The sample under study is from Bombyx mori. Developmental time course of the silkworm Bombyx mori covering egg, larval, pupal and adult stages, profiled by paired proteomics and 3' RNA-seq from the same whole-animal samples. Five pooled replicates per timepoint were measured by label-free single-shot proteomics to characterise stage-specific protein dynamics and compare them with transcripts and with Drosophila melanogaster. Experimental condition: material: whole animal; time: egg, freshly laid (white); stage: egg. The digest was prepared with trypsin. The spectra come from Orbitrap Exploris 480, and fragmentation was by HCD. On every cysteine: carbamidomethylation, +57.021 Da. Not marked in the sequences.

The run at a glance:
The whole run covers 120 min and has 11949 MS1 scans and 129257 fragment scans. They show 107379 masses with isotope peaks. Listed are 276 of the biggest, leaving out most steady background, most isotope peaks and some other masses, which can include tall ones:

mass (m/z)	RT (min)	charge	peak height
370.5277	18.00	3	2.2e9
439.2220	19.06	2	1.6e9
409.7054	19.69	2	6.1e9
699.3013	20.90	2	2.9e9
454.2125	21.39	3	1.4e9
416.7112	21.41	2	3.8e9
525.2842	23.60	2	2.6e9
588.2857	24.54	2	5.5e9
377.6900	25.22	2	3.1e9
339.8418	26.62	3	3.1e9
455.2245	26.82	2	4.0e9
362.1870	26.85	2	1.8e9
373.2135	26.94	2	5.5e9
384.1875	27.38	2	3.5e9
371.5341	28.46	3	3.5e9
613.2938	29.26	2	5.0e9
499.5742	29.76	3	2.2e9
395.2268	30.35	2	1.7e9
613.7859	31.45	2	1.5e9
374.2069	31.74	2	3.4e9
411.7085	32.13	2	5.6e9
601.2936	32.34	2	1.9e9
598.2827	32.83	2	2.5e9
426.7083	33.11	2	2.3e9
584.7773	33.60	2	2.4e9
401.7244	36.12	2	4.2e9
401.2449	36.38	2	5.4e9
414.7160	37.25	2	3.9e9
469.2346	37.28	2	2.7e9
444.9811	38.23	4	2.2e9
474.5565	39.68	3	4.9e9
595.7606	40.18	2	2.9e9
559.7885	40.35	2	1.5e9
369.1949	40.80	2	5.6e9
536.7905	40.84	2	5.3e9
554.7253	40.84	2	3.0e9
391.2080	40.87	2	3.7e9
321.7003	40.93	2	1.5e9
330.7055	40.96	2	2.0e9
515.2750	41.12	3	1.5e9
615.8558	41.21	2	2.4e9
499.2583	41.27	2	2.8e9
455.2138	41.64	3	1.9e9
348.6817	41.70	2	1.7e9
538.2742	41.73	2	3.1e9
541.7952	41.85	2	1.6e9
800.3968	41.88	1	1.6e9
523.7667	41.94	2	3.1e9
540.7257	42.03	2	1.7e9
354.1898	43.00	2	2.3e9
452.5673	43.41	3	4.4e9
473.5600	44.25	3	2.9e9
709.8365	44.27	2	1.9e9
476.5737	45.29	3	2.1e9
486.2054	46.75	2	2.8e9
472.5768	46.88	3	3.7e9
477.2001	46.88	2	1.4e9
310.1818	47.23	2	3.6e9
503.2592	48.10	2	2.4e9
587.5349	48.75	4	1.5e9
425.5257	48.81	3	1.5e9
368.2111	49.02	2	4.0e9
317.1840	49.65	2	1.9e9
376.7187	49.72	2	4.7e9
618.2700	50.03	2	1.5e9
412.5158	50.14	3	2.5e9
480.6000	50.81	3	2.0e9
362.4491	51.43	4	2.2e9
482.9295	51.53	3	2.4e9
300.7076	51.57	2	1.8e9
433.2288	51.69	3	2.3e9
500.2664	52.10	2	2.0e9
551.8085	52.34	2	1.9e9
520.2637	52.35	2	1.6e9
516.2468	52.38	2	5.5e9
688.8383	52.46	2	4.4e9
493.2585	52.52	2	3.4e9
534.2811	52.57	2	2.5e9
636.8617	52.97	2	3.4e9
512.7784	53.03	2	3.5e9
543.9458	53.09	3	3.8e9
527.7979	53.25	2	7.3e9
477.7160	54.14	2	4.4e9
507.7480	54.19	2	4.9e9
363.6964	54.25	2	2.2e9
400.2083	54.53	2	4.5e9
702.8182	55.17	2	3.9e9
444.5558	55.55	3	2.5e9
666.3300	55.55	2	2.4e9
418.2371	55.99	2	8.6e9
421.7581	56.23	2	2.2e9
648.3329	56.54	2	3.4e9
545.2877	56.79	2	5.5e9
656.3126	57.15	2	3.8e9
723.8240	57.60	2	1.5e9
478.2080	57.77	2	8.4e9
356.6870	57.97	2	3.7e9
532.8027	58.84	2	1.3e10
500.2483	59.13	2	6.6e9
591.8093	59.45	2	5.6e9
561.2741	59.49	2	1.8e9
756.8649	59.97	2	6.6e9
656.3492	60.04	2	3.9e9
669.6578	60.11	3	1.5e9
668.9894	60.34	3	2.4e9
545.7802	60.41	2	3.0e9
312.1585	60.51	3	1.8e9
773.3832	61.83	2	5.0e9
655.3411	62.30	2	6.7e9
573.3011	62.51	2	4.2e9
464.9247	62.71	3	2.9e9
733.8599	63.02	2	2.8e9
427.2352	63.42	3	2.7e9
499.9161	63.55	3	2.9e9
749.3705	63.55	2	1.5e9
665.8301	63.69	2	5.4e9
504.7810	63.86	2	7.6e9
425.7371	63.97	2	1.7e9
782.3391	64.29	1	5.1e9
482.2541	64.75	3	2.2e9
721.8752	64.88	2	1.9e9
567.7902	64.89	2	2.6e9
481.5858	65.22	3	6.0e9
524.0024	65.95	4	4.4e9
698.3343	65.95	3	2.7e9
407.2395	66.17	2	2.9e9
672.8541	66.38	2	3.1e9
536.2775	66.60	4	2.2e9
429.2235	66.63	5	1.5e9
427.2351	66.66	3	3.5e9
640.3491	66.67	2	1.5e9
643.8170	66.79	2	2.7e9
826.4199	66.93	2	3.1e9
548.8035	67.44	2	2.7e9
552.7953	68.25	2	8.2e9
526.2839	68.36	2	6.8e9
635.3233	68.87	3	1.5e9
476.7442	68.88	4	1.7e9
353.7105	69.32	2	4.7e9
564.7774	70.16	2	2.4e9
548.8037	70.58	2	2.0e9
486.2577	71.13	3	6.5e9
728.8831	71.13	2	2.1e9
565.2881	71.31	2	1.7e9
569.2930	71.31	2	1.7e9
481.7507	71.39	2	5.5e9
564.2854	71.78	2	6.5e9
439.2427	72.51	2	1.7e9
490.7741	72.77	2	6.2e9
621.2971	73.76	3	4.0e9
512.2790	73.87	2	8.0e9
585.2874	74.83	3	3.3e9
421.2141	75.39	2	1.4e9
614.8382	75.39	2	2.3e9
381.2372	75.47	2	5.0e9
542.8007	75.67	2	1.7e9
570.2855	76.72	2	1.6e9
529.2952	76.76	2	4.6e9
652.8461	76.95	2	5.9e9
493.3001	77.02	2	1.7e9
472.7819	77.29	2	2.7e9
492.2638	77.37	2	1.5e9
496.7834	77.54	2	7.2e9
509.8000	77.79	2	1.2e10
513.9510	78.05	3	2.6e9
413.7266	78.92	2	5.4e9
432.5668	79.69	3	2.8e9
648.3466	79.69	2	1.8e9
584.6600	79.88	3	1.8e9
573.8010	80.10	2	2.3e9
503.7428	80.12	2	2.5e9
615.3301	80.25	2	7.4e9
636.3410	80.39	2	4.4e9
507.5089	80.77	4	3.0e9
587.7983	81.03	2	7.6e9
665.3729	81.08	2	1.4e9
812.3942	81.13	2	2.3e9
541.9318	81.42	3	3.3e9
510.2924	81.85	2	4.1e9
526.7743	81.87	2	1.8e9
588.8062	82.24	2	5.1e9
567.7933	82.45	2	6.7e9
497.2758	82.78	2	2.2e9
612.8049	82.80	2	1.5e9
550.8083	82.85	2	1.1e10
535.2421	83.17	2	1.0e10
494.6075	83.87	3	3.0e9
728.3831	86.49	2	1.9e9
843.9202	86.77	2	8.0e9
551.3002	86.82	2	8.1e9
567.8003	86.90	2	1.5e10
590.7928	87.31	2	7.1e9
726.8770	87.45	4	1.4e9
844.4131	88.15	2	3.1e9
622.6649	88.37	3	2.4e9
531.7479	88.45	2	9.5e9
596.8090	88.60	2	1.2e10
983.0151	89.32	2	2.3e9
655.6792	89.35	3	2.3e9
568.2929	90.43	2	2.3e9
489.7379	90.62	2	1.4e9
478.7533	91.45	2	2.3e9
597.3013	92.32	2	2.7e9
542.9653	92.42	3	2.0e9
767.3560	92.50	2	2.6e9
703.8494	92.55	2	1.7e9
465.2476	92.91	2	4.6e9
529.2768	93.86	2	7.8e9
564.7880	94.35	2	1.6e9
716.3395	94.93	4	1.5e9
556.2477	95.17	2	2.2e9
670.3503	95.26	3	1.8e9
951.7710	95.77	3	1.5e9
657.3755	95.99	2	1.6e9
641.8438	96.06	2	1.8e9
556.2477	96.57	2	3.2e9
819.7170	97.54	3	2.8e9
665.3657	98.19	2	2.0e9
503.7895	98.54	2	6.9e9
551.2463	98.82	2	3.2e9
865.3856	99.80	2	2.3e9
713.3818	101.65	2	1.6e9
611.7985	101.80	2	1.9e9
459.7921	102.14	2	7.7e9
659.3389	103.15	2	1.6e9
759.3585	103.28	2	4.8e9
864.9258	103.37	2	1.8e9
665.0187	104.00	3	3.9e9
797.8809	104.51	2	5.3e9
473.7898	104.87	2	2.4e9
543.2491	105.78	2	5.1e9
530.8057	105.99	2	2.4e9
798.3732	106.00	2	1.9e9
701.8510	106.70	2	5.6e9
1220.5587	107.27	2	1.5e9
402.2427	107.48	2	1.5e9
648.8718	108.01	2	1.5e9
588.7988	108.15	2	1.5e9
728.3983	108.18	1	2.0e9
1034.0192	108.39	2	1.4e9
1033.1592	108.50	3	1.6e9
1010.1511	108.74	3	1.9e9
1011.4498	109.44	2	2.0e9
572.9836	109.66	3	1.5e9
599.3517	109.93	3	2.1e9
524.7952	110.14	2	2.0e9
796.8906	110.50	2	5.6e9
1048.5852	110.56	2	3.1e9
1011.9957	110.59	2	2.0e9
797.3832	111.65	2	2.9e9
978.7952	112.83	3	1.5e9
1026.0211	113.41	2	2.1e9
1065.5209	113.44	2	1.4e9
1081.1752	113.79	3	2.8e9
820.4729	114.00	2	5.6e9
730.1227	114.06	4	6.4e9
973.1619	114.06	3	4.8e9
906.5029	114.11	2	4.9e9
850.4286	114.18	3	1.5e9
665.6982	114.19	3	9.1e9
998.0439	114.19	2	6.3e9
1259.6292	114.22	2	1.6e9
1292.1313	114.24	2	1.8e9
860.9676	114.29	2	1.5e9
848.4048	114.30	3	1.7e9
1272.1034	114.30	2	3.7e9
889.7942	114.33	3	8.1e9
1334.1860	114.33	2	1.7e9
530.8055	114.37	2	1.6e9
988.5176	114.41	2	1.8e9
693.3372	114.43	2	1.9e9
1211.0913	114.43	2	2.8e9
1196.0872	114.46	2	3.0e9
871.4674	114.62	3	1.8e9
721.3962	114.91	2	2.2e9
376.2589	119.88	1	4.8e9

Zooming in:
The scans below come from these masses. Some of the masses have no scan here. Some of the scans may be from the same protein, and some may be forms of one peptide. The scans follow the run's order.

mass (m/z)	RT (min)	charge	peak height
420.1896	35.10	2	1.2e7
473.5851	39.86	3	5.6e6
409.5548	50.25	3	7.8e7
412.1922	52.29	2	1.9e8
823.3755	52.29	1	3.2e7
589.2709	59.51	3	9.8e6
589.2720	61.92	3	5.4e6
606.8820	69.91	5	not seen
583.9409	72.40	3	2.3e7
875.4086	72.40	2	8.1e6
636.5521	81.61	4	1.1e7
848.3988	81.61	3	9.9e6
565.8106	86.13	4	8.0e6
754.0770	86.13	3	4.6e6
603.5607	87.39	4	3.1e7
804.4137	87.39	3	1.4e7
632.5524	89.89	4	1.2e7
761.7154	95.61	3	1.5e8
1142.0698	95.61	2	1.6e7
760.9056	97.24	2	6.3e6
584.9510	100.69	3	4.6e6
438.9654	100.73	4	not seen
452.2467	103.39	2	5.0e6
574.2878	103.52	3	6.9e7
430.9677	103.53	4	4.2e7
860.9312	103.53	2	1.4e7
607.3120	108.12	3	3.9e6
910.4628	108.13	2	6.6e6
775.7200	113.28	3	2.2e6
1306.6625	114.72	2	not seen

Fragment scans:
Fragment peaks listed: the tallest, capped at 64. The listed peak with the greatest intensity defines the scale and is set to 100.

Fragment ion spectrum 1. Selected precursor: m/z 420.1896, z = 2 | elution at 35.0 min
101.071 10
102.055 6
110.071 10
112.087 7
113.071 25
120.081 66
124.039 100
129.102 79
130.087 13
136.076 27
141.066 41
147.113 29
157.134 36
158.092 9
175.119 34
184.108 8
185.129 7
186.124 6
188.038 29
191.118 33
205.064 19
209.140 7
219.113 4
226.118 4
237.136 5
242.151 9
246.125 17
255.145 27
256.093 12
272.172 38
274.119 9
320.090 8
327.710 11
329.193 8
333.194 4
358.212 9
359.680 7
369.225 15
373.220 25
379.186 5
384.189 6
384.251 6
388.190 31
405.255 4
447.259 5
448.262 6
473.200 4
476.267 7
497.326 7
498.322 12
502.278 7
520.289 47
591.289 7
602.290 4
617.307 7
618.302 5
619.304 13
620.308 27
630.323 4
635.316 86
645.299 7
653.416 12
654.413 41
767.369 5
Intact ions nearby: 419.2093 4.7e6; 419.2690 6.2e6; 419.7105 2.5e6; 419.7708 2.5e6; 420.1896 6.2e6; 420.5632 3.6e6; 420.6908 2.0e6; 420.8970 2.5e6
Interpretation: GM[Oxidation]DFTPR
How sure: very strong
Protein: Phenoloxidase subunit 1 (Q27451)
Assigned peaks:
- imm R-NH3, 112.087
- imm F, 120.081
- b2-CH4SO+, 141.066
- y1-NH3+, 158.092
- y1+, 175.119
- b2+, 205.064
- y2-NH3+, 255.145
- b3-CH4SO+, 256.093
- y2+, 272.172
- b3+, 320.090
- y3+, 373.220
- parent-CH4SO++, 388.190
- y4-H2O+, 502.278
- y4+, 520.289
- y5-H2O+, 617.307
- y5+, 635.316

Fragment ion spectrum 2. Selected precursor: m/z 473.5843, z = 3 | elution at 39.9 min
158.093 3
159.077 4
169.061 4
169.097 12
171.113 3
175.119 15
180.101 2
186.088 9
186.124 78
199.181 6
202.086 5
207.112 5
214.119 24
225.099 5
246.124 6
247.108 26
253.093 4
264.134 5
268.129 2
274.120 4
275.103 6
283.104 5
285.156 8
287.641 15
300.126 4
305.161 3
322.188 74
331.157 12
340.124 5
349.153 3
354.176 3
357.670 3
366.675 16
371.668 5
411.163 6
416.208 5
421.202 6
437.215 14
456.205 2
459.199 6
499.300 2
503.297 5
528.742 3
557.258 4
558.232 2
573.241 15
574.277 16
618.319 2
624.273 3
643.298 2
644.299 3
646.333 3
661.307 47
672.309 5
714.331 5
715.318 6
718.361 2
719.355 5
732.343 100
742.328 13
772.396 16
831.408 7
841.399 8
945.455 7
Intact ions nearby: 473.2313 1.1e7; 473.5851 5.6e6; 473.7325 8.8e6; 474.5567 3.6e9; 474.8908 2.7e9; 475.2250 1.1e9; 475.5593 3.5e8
Interpretation: FSQGVKPGN[Deamidated]NTIR
How sure: weak
Protein: Phenoloxidase subunit 1 (Q27451), if the peptide is right
Assigned peaks:
- y1-NH3+, 158.093
- y1+, 175.119
- y3-H2O++, 186.124
- a2+, 207.112
- y4+, 503.297
- y5+, 618.319
- y7+, 772.396

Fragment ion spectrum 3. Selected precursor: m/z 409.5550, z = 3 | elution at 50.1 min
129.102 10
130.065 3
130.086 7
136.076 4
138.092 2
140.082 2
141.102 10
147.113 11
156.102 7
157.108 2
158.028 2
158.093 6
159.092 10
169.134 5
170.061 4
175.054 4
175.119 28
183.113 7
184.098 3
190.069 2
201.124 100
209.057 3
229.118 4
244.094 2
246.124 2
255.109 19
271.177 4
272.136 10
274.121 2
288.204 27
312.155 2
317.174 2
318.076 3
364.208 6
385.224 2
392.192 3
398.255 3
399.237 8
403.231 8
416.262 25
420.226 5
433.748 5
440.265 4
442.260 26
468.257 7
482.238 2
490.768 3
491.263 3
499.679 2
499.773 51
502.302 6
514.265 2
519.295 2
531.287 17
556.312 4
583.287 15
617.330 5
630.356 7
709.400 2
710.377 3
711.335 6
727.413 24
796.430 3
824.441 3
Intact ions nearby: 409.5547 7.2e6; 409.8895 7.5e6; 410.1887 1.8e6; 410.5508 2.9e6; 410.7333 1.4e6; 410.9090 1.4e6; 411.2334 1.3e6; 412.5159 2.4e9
Interpretation: DLDRPVDQIR
How sure: very strong
Protein: Phenoloxidase subunit 1 (Q27451)
Assigned peaks:
- y1-H2O+, 157.108
- y1-NH3+, 158.093
- y1+, 175.119
- a2+, 201.124
- b2+, 229.118
- internal DQ, 244.094
- y2-NH3+, 271.177
- internal DR, 272.136
- y2+, 288.204
- internal PVD, 312.155
- y6++, 364.208
- y3-NH3+, 399.237
- y3+, 416.262
- y7-NH3++, 433.748
- y7++, 442.260
- internal DRPV, 468.257
- b4-H2O+, 482.238
- y8-H2O++, 490.768
- y8-NH3++, 491.263
- y8++, 499.773
- y4-NH3+, 514.265
- y4+, 531.287
- y9++, 556.312
- y5+, 630.356
- y6-H2O+, 709.400
- y6-NH3+, 710.377
- y6+, 727.413

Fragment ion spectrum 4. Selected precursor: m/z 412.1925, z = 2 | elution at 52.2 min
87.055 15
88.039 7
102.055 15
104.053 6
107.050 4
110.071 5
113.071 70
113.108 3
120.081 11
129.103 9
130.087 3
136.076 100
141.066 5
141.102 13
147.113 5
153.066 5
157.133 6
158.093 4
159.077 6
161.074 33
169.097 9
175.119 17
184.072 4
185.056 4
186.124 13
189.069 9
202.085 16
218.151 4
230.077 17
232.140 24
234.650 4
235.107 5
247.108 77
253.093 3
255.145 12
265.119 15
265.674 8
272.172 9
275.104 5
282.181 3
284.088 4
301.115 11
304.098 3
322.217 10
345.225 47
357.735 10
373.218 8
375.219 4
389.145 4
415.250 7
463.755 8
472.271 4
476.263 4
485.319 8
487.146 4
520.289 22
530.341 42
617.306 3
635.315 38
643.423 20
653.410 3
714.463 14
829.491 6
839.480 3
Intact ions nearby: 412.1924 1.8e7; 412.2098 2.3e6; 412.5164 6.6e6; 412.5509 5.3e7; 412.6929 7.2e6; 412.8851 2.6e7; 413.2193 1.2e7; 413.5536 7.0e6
Relative to scan 1, this peptide measures about 15.99 Da lighter. The peaks in common include that scan's y1+, y2+, y3+, y4+ and y5+. Moved by the same mass: scan 1's b2+ to 189.069, b3+ to 304.098.
Interpretation: GMDFTPR
How sure: very strong
Protein: Phenoloxidase subunit 1 (Q27451)
Assigned peaks:
- imm D, 88.039
- imm M, 104.053
- imm F, 120.081
- y1-NH3+, 158.093
- a2+, 161.074
- y1+, 175.119
- b2+, 189.069
- y2-NH3+, 255.145
- y2+, 272.172
- b3+, 304.098
- y3+, 373.218
- y4+, 520.289
- y5-H2O+, 617.306
- y5+, 635.315

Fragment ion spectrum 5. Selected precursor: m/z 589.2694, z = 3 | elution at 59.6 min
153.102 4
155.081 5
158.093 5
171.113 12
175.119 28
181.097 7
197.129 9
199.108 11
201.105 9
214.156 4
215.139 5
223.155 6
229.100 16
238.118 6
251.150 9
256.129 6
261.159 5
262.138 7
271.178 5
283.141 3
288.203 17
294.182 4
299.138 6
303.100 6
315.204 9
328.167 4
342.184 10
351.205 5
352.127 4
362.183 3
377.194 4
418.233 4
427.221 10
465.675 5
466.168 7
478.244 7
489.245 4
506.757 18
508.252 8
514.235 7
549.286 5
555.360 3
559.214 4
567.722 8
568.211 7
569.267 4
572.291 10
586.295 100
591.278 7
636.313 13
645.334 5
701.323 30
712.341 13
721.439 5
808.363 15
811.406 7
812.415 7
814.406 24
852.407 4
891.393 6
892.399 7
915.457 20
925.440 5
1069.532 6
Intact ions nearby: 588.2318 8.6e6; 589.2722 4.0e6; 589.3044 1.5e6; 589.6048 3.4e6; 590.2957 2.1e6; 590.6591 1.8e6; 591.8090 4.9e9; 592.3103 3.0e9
Interpretation: HLEQFGVM[Oxidation]GDSATAMR
How sure: very strong
Protein: Phenoloxidase subunit 1 (Q27451)
Assigned peaks:
- y1-NH3+, 158.093
- y1+, 175.119
- a2+, 223.155
- b2+, 251.150
- b5++, 328.167
- b3-H2O+, 362.183
- y3+, 377.194
- y4+, 478.244
- b4+, 508.252
- y5+, 549.286
- y6+, 636.313
- b6+, 712.341
- y8+, 808.363
- b7+, 811.406
- y9-CH4SO+, 891.393

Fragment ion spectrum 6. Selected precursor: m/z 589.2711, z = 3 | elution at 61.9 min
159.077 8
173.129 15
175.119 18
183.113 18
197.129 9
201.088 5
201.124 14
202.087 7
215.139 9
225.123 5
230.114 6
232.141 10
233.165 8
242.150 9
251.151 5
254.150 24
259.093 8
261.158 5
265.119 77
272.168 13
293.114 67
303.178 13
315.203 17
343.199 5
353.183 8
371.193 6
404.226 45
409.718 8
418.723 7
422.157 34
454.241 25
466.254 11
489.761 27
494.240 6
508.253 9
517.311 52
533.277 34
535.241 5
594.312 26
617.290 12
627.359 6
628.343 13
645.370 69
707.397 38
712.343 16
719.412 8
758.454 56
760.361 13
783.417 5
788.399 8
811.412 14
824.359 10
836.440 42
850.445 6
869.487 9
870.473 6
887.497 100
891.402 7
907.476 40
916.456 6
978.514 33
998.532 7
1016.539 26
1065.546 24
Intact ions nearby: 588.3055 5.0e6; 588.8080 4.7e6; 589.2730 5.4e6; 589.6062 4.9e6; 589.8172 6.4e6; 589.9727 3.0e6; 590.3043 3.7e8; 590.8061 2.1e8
The same precursor as scan 5, but 2 min later. A modification may sit on another residue here, which would move the fragments between the two sites. The peaks in common include that scan's b2+, b4+, b6+, b7+ and y1+.
Interpretation: HLEQFGVMGDSATAM[Oxidation]R
How sure: strong
Protein: Phenoloxidase subunit 1 (Q27451)
Assigned peaks:
- y1+, 175.119
- b2+, 251.151
- y4+, 494.240
- b4+, 508.253
- b6+, 712.343
- y8-CH4SO+, 760.361
- a7+, 783.417
- b7+, 811.412
- y8+, 824.359
- y9-CH4SO+, 891.402

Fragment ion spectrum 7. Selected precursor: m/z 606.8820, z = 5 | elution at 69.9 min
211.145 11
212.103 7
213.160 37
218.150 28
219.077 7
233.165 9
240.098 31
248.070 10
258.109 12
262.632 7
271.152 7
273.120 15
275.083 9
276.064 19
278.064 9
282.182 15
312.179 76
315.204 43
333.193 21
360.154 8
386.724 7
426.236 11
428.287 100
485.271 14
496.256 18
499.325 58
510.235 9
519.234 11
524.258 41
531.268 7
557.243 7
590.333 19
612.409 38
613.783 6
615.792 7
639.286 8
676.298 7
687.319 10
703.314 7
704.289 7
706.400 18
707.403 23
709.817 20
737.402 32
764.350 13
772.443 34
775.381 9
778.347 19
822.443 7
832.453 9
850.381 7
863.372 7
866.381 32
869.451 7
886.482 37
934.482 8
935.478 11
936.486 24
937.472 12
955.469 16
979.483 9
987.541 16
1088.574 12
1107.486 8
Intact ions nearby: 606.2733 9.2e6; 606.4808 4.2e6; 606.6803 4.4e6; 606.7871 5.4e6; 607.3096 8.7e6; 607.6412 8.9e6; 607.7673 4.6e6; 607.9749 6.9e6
Interpretation: NRPYYGDLHNMGHVFISYSHDPDHR with an M+3 precursor
How sure: very strong
Protein: Phenoloxidase subunit 1 (Q27451)
Assigned peaks:
- y4++, 262.632
- b2+, 271.152
- y2+, 312.179
- b13+++, 519.234
- y4+, 524.258
- b4+, 531.268
- y9++, 557.243
- y10++, 613.783
- b10++, 615.792
- y5+, 639.286
- y11++, 687.319
- b12++, 709.817
- b13++, 778.347
- y7+, 863.372
- b7+, 866.381

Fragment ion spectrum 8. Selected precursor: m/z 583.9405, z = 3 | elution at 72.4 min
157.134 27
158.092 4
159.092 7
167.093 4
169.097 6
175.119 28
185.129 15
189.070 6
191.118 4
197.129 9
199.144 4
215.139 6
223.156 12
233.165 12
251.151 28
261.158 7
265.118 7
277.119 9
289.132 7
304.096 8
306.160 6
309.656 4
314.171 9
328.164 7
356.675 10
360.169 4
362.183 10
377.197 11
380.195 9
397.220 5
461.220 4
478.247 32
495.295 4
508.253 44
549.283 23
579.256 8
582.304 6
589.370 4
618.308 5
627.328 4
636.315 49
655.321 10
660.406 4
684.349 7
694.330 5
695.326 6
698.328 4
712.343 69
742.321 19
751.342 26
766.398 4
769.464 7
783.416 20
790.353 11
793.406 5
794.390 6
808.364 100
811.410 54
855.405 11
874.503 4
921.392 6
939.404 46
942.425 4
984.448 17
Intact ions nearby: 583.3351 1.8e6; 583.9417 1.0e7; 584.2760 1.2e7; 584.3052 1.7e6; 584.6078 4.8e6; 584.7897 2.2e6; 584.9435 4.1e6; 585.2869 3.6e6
Compared with scan 5, the neutral mass is about 15.99 Da lighter. The peaks in common include that scan's b6+, b7+, y1+, y3+, y4+, y5+, y6+ and y8+.
Interpretation: HLEQFGVMGDSATAMR
How sure: very strong
Protein: Phenoloxidase subunit 1 (Q27451)
Assigned peaks:
- y1-NH3+, 158.092
- y1+, 175.119
- internal MG, 189.070
- a2+, 223.156
- b2+, 251.151
- y2-NH3+, 289.132
- internal MGD, 304.096
- y2+, 306.160
- y6-H2O++, 309.656
- b5++, 328.164
- b6++, 356.675
- y3-NH3+, 360.169
- b3-H2O+, 362.183
- y3+, 377.197
- b3+, 380.195
- y4-NH3+, 461.220
- y4+, 478.247
- b4+, 508.253
- y5+, 549.283
- y6-H2O+, 618.308
- a5+, 627.328
- y6+, 636.315
- b5+, 655.321
- a6+, 684.349
- b6-H2O+, 694.330
- b6+, 712.343
- y7+, 751.342
- a7+, 783.416
- y8-H2O+, 790.353
- b7-H2O+, 793.406
- b7-NH3+, 794.390
- y8+, 808.364
- b7+, 811.410
- y9-H2O+, 921.392
- y9+, 939.404
Probable second peptide in the scan: AIEIYTDMGR/2 at m/z 584.79, with b2+ 185.129, b3+ 314.171, y5+ 579.256, y6+ 742.321, y7+ 855.405, y8+ 984.448

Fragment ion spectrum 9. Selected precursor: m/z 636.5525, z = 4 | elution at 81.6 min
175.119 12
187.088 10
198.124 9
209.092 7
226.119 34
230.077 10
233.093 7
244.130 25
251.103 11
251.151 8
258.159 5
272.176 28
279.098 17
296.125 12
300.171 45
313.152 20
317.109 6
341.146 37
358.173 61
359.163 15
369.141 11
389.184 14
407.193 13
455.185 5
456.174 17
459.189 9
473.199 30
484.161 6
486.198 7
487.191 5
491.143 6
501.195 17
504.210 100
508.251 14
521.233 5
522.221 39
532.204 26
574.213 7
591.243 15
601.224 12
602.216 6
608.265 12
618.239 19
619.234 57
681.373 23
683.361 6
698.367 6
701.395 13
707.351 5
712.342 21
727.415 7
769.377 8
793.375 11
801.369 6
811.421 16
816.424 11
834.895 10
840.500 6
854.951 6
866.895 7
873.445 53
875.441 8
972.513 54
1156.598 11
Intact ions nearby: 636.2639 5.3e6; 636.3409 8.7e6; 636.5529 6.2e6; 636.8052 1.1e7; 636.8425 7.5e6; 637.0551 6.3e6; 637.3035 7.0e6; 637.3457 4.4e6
Compared with scan 6, this peptide measures about 777.39 Da heavier. Shared peaks include scan 6's b2+, b4+, b6+ and y1+.
Interpretation: HLEQFGVM[Oxidation]GDSATAMRDPVFYR
How sure: strong
Protein: Phenoloxidase subunit 1 (Q27451)
Assigned peaks:
- y1+, 175.119
- b2+, 251.151
- b4+, 508.251
- y5+, 681.373
- y12++, 707.351
- b6+, 712.342
- y14++, 793.375
- y15-CH4SO++, 834.895
- y15++, 866.895

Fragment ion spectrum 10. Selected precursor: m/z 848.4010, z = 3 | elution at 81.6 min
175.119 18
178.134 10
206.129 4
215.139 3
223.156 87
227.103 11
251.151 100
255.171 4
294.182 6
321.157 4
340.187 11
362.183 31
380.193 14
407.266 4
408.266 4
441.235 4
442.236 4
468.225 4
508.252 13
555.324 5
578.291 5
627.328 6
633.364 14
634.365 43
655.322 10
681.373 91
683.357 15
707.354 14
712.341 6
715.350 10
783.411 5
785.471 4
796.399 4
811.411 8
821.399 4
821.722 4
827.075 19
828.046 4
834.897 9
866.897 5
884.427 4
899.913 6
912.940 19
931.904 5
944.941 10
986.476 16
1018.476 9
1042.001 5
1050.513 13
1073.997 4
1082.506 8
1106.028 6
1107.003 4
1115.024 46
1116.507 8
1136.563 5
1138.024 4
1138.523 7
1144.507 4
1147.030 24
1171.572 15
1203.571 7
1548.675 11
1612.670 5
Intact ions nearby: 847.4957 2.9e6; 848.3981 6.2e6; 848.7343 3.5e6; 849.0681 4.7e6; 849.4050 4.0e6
Same neutral mass as scan 9, in a different charge state and at about the same time. The peaks in common include scan 9's b2+, b4+, b6+, y1+, y5+, y12++ and y15++.
Interpretation: HLEQFGVM[Oxidation]GDSATAMRDPVFYR
How sure: moderate
Could also be: HLEQFGVMGDSATAM[Oxidation]RDPVFYR (very weak)
Localization is not certain.
Protein: Phenoloxidase subunit 1 (Q27451)
Assigned peaks (top candidate):
- y1+, 175.119
- a2+, 223.156
- b2+, 251.151
- y2-NH3+, 321.157
- b3-H2O+, 362.183
- b3+, 380.193
- y3-NH3+, 468.225
- b4+, 508.252
- a5+, 627.328
- b5+, 655.322
- y5+, 681.373
- y12++, 707.354
- b6+, 712.341
- a7+, 783.411
- y6+, 796.399
- b7+, 811.411
- y15-CH4SO++, 834.897
- y15++, 866.897
- y17-CH4SO++, 912.940
- b17++, 931.904
- y17++, 944.941
- y18-CH4SO++, 986.476
- y18++, 1018.476
- y19-NH3++, 1073.997
- y19++, 1082.506
- y20-CH4SO++, 1115.024
- y9-H2O+, 1136.563
- y20-H2O++, 1138.024
- y20-NH3++, 1138.523
- y20++, 1147.030
- y21-CH4SO++, 1171.572
- y21++, 1203.571

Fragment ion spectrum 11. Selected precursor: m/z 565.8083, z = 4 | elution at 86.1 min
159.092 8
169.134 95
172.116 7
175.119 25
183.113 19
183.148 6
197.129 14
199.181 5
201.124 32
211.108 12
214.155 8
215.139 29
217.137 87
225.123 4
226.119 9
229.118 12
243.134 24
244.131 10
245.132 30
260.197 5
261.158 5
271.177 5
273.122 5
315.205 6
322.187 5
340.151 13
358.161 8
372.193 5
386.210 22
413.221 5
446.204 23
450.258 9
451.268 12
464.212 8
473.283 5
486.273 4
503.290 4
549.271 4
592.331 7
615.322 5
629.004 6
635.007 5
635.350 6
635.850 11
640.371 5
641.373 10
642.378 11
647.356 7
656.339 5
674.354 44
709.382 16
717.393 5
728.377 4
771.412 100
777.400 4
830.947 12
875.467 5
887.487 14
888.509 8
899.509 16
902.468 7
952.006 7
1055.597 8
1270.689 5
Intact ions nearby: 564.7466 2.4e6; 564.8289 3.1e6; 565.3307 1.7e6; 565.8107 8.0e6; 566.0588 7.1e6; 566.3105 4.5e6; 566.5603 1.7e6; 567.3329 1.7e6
Interpretation: LMIELDKFSQGVKPGNNTIR
How sure: very strong
Protein: Phenoloxidase subunit 1 (Q27451)
Assigned peaks:
- y1+, 175.119
- internal TI-H2O, 197.129
- internal LD-CO, 201.124
- internal TI, 215.139
- a2+, 217.137
- internal IE-H2O, 225.123
- internal LD, 229.118
- internal IE, 243.134
- internal DK, 244.131
- b2+, 245.132
- y2-NH3+, 271.177
- internal SQG, 273.122
- internal ELD-H2O, 340.151
- internal ELD, 358.161
- y7++, 386.210
- y8++, 450.258
- y4-NH3+, 486.273
- y4+, 503.290
- y11++, 592.331
- y17+++, 635.007
- y12++, 635.850
- y6+, 674.354
- y13++, 709.382
- y7+, 771.412
- y15++, 830.947
- y16++, 887.487
- y8+, 899.509
- y17++, 952.006
- y10+, 1055.597
- y12+, 1270.689

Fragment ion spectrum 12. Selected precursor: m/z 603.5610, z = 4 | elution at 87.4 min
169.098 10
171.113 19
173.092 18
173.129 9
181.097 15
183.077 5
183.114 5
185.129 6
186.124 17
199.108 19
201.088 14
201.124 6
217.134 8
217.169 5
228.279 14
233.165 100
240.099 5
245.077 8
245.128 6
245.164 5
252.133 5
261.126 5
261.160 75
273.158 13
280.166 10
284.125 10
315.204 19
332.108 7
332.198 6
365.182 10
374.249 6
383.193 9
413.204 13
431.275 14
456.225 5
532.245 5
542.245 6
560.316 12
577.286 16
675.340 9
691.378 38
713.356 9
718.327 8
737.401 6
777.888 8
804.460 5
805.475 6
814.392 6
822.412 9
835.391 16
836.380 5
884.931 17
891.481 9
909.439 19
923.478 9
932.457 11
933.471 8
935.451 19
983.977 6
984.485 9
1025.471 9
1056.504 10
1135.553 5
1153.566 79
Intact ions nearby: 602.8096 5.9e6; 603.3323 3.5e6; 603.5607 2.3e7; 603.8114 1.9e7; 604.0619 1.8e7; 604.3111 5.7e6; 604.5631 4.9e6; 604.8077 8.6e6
Interpretation: IFIAPTVDESGKPFSFDEQRK
How sure: very strong
Protein: Phenoloxidase subunit 1 (Q27451)
Assigned peaks:
- internal AP, 169.098
- internal PT-CO, 171.113
- internal TV-CO, 173.129
- internal PT-H2O, 181.097
- internal TV-H2O, 183.114
- internal IA, 185.129
- internal GK, 186.124
- internal PT, 199.108
- internal TV, 201.124
- internal PF-CO, 217.134
- a2+, 233.165
- internal DE, 245.077
- internal PF, 245.128
- b2+, 261.160
- internal SGK, 273.158
- internal DES, 332.108
- internal FIA, 332.198
- b3+, 374.249
- internal PTVD, 413.204
- y3+, 431.275
- internal PTVDE, 542.245
- y4+, 560.316
- y9++, 577.286
- y5+, 675.340
- y12++, 713.356
- y13++, 777.888
- y6+, 822.412
- y14++, 835.391
- y15++, 884.931
- y7+, 909.439
- y16++, 935.451
- y17++, 983.977
- y17++ isotope, 984.485
- y8+, 1056.504
- y9-H2O+, 1135.553
- y9+, 1153.566

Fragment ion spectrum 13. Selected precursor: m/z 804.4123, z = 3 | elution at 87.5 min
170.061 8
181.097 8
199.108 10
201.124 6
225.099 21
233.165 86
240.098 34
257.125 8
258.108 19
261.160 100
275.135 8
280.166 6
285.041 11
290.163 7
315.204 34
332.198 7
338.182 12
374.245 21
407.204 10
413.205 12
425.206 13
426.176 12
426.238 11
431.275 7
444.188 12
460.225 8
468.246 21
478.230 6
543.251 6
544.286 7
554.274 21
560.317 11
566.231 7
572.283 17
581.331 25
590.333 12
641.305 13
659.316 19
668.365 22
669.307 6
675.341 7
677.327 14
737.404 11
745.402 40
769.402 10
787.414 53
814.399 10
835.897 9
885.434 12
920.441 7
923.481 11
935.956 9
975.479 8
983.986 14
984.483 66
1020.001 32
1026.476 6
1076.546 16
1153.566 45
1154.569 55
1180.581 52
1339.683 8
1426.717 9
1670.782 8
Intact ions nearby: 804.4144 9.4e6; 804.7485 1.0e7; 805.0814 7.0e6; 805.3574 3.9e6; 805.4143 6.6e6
The same neutral mass as scan 12, in a different charge state and at about the same time. Recurring here: scan 12's b2+, b3+, y3+, y4+, y5+, y9+ and y17++.
Interpretation: IFIAPTVDESGKPFSFDEQRK
How sure: strong
Protein: Phenoloxidase subunit 1 (Q27451)
Assigned peaks:
- a2+, 233.165
- b2+, 261.160
- internal FIA, 332.198
- b3+, 374.245
- internal PTVD, 413.205
- y3+, 431.275
- y4+, 560.317
- y5+, 675.341
- y17++, 983.986
- y9+, 1153.566
- y9+ isotope, 1154.569

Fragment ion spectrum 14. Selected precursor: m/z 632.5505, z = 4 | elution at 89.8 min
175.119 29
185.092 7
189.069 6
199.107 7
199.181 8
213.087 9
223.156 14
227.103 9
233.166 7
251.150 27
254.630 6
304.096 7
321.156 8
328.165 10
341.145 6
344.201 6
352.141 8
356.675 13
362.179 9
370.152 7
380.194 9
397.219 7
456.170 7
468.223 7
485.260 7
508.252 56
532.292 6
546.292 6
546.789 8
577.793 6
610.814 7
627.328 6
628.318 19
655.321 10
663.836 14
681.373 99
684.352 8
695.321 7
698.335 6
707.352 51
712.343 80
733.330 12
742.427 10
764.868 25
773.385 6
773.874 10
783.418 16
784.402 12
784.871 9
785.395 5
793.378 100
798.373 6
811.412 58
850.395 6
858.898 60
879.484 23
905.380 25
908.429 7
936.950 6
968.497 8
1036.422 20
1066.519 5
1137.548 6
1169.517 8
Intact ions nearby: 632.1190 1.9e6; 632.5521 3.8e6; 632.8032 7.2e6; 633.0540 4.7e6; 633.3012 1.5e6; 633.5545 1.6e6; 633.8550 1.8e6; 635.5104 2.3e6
Compared with scan 9, this peptide measures about 16.01 Da lighter. Recurring here: scan 9's b2+, b4+, b6+, y1+, y5+, y12++ and y14++. Shifted by that mass, divided by the ion's charge: scan 9's y15++ to 858.898.
Interpretation: HLEQFGVMGDSATAMRDPVFYR
How sure: very strong
Protein: Phenoloxidase subunit 1 (Q27451)
Assigned peaks:
- y1+, 175.119
- internal DP-CO, 185.092
- internal MG, 189.069
- internal DP, 213.087
- a2+, 223.156
- b2+, 251.150
- b4++, 254.630
- internal MGD, 304.096
- y2-NH3+, 321.156
- b5++, 328.165
- b6++, 356.675
- b3-H2O+, 362.179
- b3+, 380.194
- y3-NH3+, 468.223
- b4+, 508.252
- y9++, 577.793
- a5+, 627.328
- y10++, 628.318
- b5+, 655.321
- y11++, 663.836
- y5+, 681.373
- a6+, 684.352
- b6-NH3+, 695.321
- y12++, 707.352
- b6+, 712.343
- y13++, 764.868
- a7+, 783.418
- y14++, 793.378
- b7+, 811.412
- y15++, 858.898
- y16++, 908.429
- y17++, 936.950
- y8-NH3+, 1066.519
- y9-NH3+, 1137.548

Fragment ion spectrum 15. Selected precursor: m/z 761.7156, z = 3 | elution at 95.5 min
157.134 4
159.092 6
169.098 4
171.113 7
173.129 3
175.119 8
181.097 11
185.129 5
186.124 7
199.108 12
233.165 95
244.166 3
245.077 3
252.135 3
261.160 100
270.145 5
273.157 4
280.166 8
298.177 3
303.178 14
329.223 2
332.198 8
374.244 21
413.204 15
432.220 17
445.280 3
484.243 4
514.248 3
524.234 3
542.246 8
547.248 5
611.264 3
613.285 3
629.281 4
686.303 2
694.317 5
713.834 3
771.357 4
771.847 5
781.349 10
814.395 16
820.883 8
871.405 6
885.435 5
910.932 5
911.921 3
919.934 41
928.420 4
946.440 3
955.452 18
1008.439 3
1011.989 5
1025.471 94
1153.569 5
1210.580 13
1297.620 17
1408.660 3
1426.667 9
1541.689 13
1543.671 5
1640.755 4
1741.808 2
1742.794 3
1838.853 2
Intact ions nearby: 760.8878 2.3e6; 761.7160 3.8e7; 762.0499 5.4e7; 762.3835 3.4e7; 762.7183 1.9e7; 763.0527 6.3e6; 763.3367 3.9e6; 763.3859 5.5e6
Relative to scan 12, the neutral mass is about 128.09 Da lighter. The peaks in common include that scan's b2+ and b3+. Moved by the same mass: scan 12's y3+ to 303.178 (y2+ here), y4+ to 432.220 (y3+ here), y5+ to 547.248 (y4+ here), y6+ to 694.317 (y5+ here), y7+ to 781.349 (y6+ here).
Interpretation: IFIAPTVDESGKPFSFDEQR
How sure: very strong
Protein: Phenoloxidase subunit 1 (Q27451)
Assigned peaks:
- internal IA-CO, 157.134
- internal AP, 169.098
- internal PT-CO, 171.113
- y1+, 175.119
- internal PT-H2O, 181.097
- internal IA, 185.129
- internal GK, 186.124
- internal PT, 199.108
- a2+, 233.165
- internal DE, 245.077
- internal APT-H2O, 252.135
- b2+, 261.160
- internal APT, 270.145
- internal SGK, 273.157
- internal PTV-H2O, 280.166
- internal PTV, 298.177
- y2+, 303.178
- internal FIA, 332.198
- b3+, 374.244
- internal PTVD, 413.204
- y3+, 432.220
- b4+, 445.280
- internal PTVDE, 542.246
- y4+, 547.248
- internal PTVDES, 629.281
- y5+, 694.317
- y12++, 713.834
- y6+, 781.349
- y14++, 820.883
- y15++, 871.405
- y16-H2O++, 910.932
- y16++, 919.934
- y7+, 928.420
- y17-H2O++, 946.440
- y17++, 955.452
- y8-NH3+, 1008.439
- y18++, 1011.989
- y8+, 1025.471
- y9+, 1153.569
- y10+, 1210.580
- y11+, 1297.620
- y12-H2O+, 1408.660
- y12+, 1426.667
- y13+, 1541.689
- y14+, 1640.755
- y15+, 1741.808
- y16+, 1838.853

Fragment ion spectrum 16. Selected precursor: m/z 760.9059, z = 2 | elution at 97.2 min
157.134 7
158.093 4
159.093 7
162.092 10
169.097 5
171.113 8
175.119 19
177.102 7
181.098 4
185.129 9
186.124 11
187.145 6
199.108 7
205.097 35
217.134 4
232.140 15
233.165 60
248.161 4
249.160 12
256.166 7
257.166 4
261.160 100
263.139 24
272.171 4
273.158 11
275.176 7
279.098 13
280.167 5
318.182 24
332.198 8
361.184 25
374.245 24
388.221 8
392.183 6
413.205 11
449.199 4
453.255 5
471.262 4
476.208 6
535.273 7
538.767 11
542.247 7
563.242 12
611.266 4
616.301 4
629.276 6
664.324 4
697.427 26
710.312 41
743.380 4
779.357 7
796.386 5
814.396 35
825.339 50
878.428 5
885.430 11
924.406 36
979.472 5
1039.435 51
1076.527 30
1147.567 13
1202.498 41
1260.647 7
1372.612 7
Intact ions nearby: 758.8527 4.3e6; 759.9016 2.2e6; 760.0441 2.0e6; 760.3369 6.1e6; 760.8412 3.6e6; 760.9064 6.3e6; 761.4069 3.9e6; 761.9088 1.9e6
Against scan 15, the neutral mass is about 762.33 Da lighter. The peaks in common include scan 15's b2+ and b3+. Moved by the same mass: scan 15's y8+ to 263.139 (y2+ here), y12+ to 664.324 (y6+ here), y13+ to 779.357 (y7+ here), y14+ to 878.428 (y8+ here), y15+ to 979.472 (y9+ here).
Interpretation: IFIAPTVDESGKPF
How sure: very strong
Protein: Phenoloxidase subunit 1 (Q27451)
Assigned peaks:
- a2+, 233.165
- b2+, 261.160
- y2+, 263.139
- internal SGK, 273.158
- internal FIA, 332.198
- b3+, 374.245
- internal PTVD, 413.205
- y10++, 538.767
- internal PTVDE, 542.247
- internal PTVDES, 629.276
- y6+, 664.324
- y7+, 779.357
- y8+, 878.428
- y9+, 979.472
- y10+, 1076.527
- y11+, 1147.567
- y12+, 1260.647

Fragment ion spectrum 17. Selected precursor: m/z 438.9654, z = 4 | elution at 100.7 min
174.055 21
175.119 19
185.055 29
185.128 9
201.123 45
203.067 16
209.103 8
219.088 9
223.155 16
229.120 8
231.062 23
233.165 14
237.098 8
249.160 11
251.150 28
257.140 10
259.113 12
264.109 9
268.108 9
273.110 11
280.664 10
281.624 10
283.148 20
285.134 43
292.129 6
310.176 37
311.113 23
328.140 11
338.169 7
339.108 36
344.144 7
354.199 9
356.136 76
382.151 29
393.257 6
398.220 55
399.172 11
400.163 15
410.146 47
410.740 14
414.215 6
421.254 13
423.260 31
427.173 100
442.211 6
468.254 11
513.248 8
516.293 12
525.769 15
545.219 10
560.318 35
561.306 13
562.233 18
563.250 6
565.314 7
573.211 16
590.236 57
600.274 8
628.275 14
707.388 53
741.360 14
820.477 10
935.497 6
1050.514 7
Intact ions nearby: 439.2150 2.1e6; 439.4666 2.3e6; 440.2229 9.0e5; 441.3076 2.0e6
Interpretation: W[Dioxidation]HAYIDDIFHLYK
How sure: strong
Protein: Phenoloxidase subunit 1 (Q27451)
Assigned peaks:
- y4++, 280.664
- y2+, 310.176
- a2+, 328.140
- internal IDD, 344.144
- y5++, 354.199
- b2+, 356.136
- internal IFH, 398.220
- y6++, 410.740
- internal HLY, 414.215
- y3+, 423.260
- b3+, 427.173
- y7++, 468.254
- internal DIFH, 513.248
- y8++, 525.769
- y4+, 560.318
- b4+, 590.236
- y5+, 707.388
- y6+, 820.477
- y7+, 935.497
- y8+, 1050.514

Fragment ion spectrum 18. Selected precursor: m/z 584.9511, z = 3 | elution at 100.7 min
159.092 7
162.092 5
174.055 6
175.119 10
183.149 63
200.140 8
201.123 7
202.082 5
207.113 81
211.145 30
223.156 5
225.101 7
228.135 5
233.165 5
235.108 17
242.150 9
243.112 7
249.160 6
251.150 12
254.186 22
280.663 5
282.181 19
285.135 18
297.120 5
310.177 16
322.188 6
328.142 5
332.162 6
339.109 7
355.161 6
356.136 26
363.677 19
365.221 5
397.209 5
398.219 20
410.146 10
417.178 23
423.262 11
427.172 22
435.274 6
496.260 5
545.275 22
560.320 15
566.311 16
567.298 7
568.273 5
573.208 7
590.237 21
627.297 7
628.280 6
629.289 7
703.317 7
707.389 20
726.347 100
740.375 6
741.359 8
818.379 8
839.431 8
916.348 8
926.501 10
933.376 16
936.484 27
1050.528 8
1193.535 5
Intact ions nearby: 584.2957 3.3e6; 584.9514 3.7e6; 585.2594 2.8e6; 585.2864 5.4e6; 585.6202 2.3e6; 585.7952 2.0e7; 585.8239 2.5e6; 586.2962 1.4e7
Same neutral mass as scan 17, at another charge and at about the same time. Shared peaks include that scan's b3+, b4+, y2+, y3+, y4+, y4++, y5+ and y8+.
Interpretation: W[Dioxidation]HAYIDDIFHLYK
How sure: strong
Protein: Phenoloxidase subunit 1 (Q27451)
Assigned peaks:
- imm W, 159.092
- y4++, 280.663
- y2+, 310.177
- a2+, 328.142
- b2+, 356.136
- internal IFH, 398.219
- y3+, 423.262
- b3+, 427.172
- y4+, 560.320
- b4+, 590.237
- b5+, 703.317
- y5+, 707.389
- b7+, 933.376
- y8+, 1050.528
- b9+, 1193.535

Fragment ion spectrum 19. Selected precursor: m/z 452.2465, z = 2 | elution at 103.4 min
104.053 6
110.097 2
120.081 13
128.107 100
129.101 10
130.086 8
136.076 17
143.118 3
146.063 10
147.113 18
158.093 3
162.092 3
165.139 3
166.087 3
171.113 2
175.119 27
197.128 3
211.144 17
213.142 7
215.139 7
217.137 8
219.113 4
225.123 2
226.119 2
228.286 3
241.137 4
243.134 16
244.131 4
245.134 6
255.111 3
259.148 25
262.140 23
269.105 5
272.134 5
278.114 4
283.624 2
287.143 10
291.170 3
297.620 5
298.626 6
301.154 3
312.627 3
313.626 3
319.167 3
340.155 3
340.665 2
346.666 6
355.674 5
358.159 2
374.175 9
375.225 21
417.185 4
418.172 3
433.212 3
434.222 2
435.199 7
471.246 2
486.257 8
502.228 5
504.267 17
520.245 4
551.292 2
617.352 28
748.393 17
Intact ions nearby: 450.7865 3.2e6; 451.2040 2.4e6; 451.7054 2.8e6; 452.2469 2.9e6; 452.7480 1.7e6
Interpretation: [Acetyl]-LMIELDK
How sure: strong
Protein: Phenoloxidase subunit 1 (Q27451)
Assigned peaks:
- imm M, 104.053
- a1+, 128.107
- y1-H2O+, 129.101
- y1-NH3+, 130.086
- y1+, 147.113
- internal IE-CO, 215.139
- internal MI-CO, 217.137
- internal IE-H2O, 225.123
- internal IE, 243.134
- y2-H2O+, 244.131
- internal MI, 245.134
- a2+, 259.148
- y2+, 262.140
- b2+, 287.143
- internal ELD, 358.159
- internal MIE, 374.175
- y3+, 375.225
- internal IELD, 471.246
- y4-H2O+, 486.257
- y4+, 504.267
- y5+, 617.352
- y6+, 748.393

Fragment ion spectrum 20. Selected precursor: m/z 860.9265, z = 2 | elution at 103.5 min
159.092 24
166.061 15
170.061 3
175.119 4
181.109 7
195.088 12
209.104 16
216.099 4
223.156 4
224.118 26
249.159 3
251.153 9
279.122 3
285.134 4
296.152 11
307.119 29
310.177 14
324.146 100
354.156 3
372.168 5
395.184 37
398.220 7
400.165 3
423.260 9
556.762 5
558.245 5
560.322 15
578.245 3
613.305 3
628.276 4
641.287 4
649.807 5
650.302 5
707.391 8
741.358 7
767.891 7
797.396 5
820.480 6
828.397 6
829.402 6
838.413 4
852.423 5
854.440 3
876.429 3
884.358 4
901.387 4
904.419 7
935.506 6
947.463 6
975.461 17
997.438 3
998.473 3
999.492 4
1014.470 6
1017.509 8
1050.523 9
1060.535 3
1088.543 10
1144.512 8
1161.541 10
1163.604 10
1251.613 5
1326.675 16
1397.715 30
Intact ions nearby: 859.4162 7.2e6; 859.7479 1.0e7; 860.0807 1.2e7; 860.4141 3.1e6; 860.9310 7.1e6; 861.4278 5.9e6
Relative to scan 18, the neutral mass is about 31.99 Da lighter. Recurring here: that scan's y2+, y3+, y4+, y5+ and y8+. Moved by the same mass: scan 18's b2+ to 324.146, b3+ to 395.184, b4+ to 558.245, b7+ to 901.387, b9+ to 1161.541.
Interpretation: WHAYIDDIFHLYK
How sure: very strong
Protein: Phenoloxidase subunit 1 (Q27451)
Assigned peaks:
- imm W, 159.092
- internal HA-CO, 181.109
- internal HA, 209.104
- internal HL-CO, 223.156
- internal HL, 251.153
- internal FH, 285.134
- a2+, 296.152
- y2+, 310.177
- b2+, 324.146
- internal HAY, 372.168
- b3+, 395.184
- internal IFH, 398.220
- y3+, 423.260
- b4+, 558.245
- y4+, 560.322
- b10++, 649.807
- b10++ isotope, 650.302
- y5+, 707.391
- y12++, 767.891
- y6+, 820.480
- parent-NH3++, 852.423
- b7+, 901.387
- y7+, 935.506
- b8+, 1014.470
- y8+, 1050.523
- b9+, 1161.541
- y9+, 1163.604
- y10+, 1326.675
- y11+, 1397.715

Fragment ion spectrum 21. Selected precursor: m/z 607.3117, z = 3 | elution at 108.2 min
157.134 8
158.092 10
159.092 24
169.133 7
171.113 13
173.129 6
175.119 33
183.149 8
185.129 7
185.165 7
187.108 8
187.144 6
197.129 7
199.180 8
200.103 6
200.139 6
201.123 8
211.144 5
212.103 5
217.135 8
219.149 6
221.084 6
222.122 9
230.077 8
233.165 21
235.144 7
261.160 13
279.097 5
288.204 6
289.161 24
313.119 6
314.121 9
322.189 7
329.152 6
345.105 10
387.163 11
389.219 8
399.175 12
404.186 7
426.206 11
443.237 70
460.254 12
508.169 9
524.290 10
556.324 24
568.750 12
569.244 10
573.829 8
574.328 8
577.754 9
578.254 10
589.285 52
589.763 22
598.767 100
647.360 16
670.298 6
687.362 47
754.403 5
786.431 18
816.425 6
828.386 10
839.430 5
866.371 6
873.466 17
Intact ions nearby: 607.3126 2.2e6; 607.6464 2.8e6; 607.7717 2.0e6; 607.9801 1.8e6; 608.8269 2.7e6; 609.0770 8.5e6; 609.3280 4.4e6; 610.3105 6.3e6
Interpretation: FLQAIENMSVMLPNGR
How sure: very strong
Protein: Phenoloxidase subunit 1 (Q27451)
Assigned peaks:
- y1-NH3+, 158.092
- y1+, 175.119
- y4++, 222.122
- a2+, 233.165
- b2+, 261.160
- b3+, 389.219
- y4-NH3+, 426.206
- y4+, 443.237
- b4+, 460.254
- y5+, 556.324
- y6+, 687.362
- y7+, 786.431
- b7+, 816.425
- y8+, 873.466

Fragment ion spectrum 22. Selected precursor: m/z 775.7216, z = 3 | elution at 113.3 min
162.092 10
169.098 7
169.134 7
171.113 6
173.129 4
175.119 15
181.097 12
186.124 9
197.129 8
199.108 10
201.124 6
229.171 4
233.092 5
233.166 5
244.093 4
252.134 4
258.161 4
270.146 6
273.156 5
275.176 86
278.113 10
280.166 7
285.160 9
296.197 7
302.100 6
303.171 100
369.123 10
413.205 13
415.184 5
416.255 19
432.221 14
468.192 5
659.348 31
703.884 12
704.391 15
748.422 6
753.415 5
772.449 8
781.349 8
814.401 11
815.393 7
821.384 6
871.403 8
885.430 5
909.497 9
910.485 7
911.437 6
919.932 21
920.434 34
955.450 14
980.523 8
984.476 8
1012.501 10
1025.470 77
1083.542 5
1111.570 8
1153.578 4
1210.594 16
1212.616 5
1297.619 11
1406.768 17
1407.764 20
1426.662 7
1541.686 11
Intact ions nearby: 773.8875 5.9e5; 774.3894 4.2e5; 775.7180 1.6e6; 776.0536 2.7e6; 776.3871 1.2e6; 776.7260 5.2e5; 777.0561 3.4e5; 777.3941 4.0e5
Against scan 15, this peptide measures about 42.02 Da heavier. The peaks in common include scan 15's y8+, y10+, y11+, y12+, y13+, y15++, y16++ and y17++. Moved by the same mass: that scan's b2+ to 303.171, b3+ to 416.255.
Interpretation: [Acetyl]-IFIAPTVDESGKPFSFDEQR
How sure: strong
Protein: Phenoloxidase subunit 1 (Q27451)
Assigned peaks:
- internal AP, 169.098
- internal PT-CO, 171.113
- internal TV-CO, 173.129
- y1+, 175.119
- internal PT-H2O, 181.097
- internal GK, 186.124
- internal PT, 199.108
- internal TV, 201.124
- internal APT-H2O, 252.134
- internal APT, 270.146
- internal SGK, 273.156
- a2+, 275.176
- b2-H2O+, 285.160
- b2+, 303.171
- internal PTVD, 413.205
- b3+, 416.255
- y3+, 432.221
- y6+, 781.349
- y15++, 871.403
- y16++, 919.932
- y16++ isotope, 920.434
- y17++, 955.450
- y8+, 1025.470
- y10+, 1210.594
- y11+, 1297.619
- y12+, 1426.662
- y13+, 1541.686

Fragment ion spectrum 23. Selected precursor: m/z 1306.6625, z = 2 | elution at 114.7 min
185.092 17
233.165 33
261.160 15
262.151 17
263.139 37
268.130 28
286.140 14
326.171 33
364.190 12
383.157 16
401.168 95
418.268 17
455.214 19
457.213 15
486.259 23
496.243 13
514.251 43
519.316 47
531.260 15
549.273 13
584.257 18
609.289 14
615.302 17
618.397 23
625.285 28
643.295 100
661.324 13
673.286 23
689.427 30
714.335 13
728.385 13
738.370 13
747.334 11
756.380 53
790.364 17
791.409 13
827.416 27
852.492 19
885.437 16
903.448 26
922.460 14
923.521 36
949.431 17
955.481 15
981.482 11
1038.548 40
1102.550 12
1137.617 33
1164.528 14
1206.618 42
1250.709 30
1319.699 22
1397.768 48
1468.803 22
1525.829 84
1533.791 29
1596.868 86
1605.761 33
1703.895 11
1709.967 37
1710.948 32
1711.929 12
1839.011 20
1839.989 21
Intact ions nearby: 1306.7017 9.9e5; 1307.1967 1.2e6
Interpretation: [Gln->pyro-Glu]-QLPLDEETGIDVLGNLMESSIISR
How sure: strong
Protein: Phenoloxidase subunit 1 (Q27451)
Assigned peaks:
- y2+, 262.151
- b6-H2O+, 661.324
- b7-H2O+, 790.364
- y8+, 922.460
- y11+, 1206.618
- y12+, 1319.699
- y14+, 1533.791
- y16+, 1703.895
Probable second peptide in the scan: FIPSTDLEIAGAFLVDAYAVTTGLK/2 at m/z 1306.70, with b2+ 261.160, y4+ 418.268, y5+ 519.316, b8+ 903.448, y9+ 923.521, y10+ 1038.548, y11+ 1137.617, y13+ 1397.768, y14+ 1468.803, y15+ 1525.829, y16+ 1596.868

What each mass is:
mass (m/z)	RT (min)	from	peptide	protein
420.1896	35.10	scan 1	GM[Oxidation]DFTPR	Phenoloxidase subunit 1 (Q27451)
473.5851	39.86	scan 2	FSQGVKPGN[Deamidated]NTIR (only a guess)	Phenoloxidase subunit 1 (Q27451), if the peptide is right
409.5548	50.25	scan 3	DLDRPVDQIR	Phenoloxidase subunit 1 (Q27451)
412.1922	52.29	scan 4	GMDFTPR	Phenoloxidase subunit 1 (Q27451)
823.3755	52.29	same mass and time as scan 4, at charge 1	GMDFTPR	Phenoloxidase subunit 1 (Q27451)
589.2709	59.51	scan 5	HLEQFGVM[Oxidation]GDSATAMR	Phenoloxidase subunit 1 (Q27451)
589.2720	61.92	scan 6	HLEQFGVMGDSATAM[Oxidation]R	Phenoloxidase subunit 1 (Q27451)
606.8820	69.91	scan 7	NRPYYGDLHNMGHVFISYSHDPDHR with an M+3 precursor	Phenoloxidase subunit 1 (Q27451)
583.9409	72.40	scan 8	HLEQFGVMGDSATAMR	Phenoloxidase subunit 1 (Q27451)
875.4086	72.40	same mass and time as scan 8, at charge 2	HLEQFGVMGDSATAMR	Phenoloxidase subunit 1 (Q27451)
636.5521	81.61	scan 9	HLEQFGVM[Oxidation]GDSATAMRDPVFYR	Phenoloxidase subunit 1 (Q27451)
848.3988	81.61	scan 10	HLEQFGVM[Oxidation]GDSATAMRDPVFYR (site uncertain)	Phenoloxidase subunit 1 (Q27451)
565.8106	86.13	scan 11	LMIELDKFSQGVKPGNNTIR	Phenoloxidase subunit 1 (Q27451)
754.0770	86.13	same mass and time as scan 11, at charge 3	LMIELDKFSQGVKPGNNTIR	Phenoloxidase subunit 1 (Q27451)
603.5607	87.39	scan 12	IFIAPTVDESGKPFSFDEQRK	Phenoloxidase subunit 1 (Q27451)
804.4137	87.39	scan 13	IFIAPTVDESGKPFSFDEQRK	Phenoloxidase subunit 1 (Q27451)
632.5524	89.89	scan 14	HLEQFGVMGDSATAMRDPVFYR	Phenoloxidase subunit 1 (Q27451)
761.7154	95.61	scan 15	IFIAPTVDESGKPFSFDEQR	Phenoloxidase subunit 1 (Q27451)
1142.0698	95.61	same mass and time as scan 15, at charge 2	IFIAPTVDESGKPFSFDEQR	Phenoloxidase subunit 1 (Q27451)
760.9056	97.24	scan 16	IFIAPTVDESGKPF	Phenoloxidase subunit 1 (Q27451)
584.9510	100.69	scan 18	W[Dioxidation]HAYIDDIFHLYK	Phenoloxidase subunit 1 (Q27451)
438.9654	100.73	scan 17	W[Dioxidation]HAYIDDIFHLYK	Phenoloxidase subunit 1 (Q27451)
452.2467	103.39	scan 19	[Acetyl]-LMIELDK	Phenoloxidase subunit 1 (Q27451)
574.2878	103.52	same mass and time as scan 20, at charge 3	WHAYIDDIFHLYK	Phenoloxidase subunit 1 (Q27451)
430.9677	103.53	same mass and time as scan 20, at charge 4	WHAYIDDIFHLYK	Phenoloxidase subunit 1 (Q27451)
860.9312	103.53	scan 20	WHAYIDDIFHLYK	Phenoloxidase subunit 1 (Q27451)
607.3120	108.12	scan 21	FLQAIENMSVMLPNGR	Phenoloxidase subunit 1 (Q27451)
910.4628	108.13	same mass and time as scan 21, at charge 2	FLQAIENMSVMLPNGR	Phenoloxidase subunit 1 (Q27451)
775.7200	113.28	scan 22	[Acetyl]-IFIAPTVDESGKPFSFDEQR	Phenoloxidase subunit 1 (Q27451)
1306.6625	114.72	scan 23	[Gln->pyro-Glu]-QLPLDEETGIDVLGNLMESSIISR	Phenoloxidase subunit 1 (Q27451)

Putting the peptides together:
- Scans 1, 3, 4, 5, 6, 7, 8, 9, 10, 11, 12, 13, 14, 15, 16, 17, 18, 19, 20, 21, 22 and 23: 13 peptides of Phenoloxidase subunit 1 (Q27451). These scans cover residues 296-305, 318-417, 463-469 and 504-544 of its 685 residues. Scan 2 may belong here too.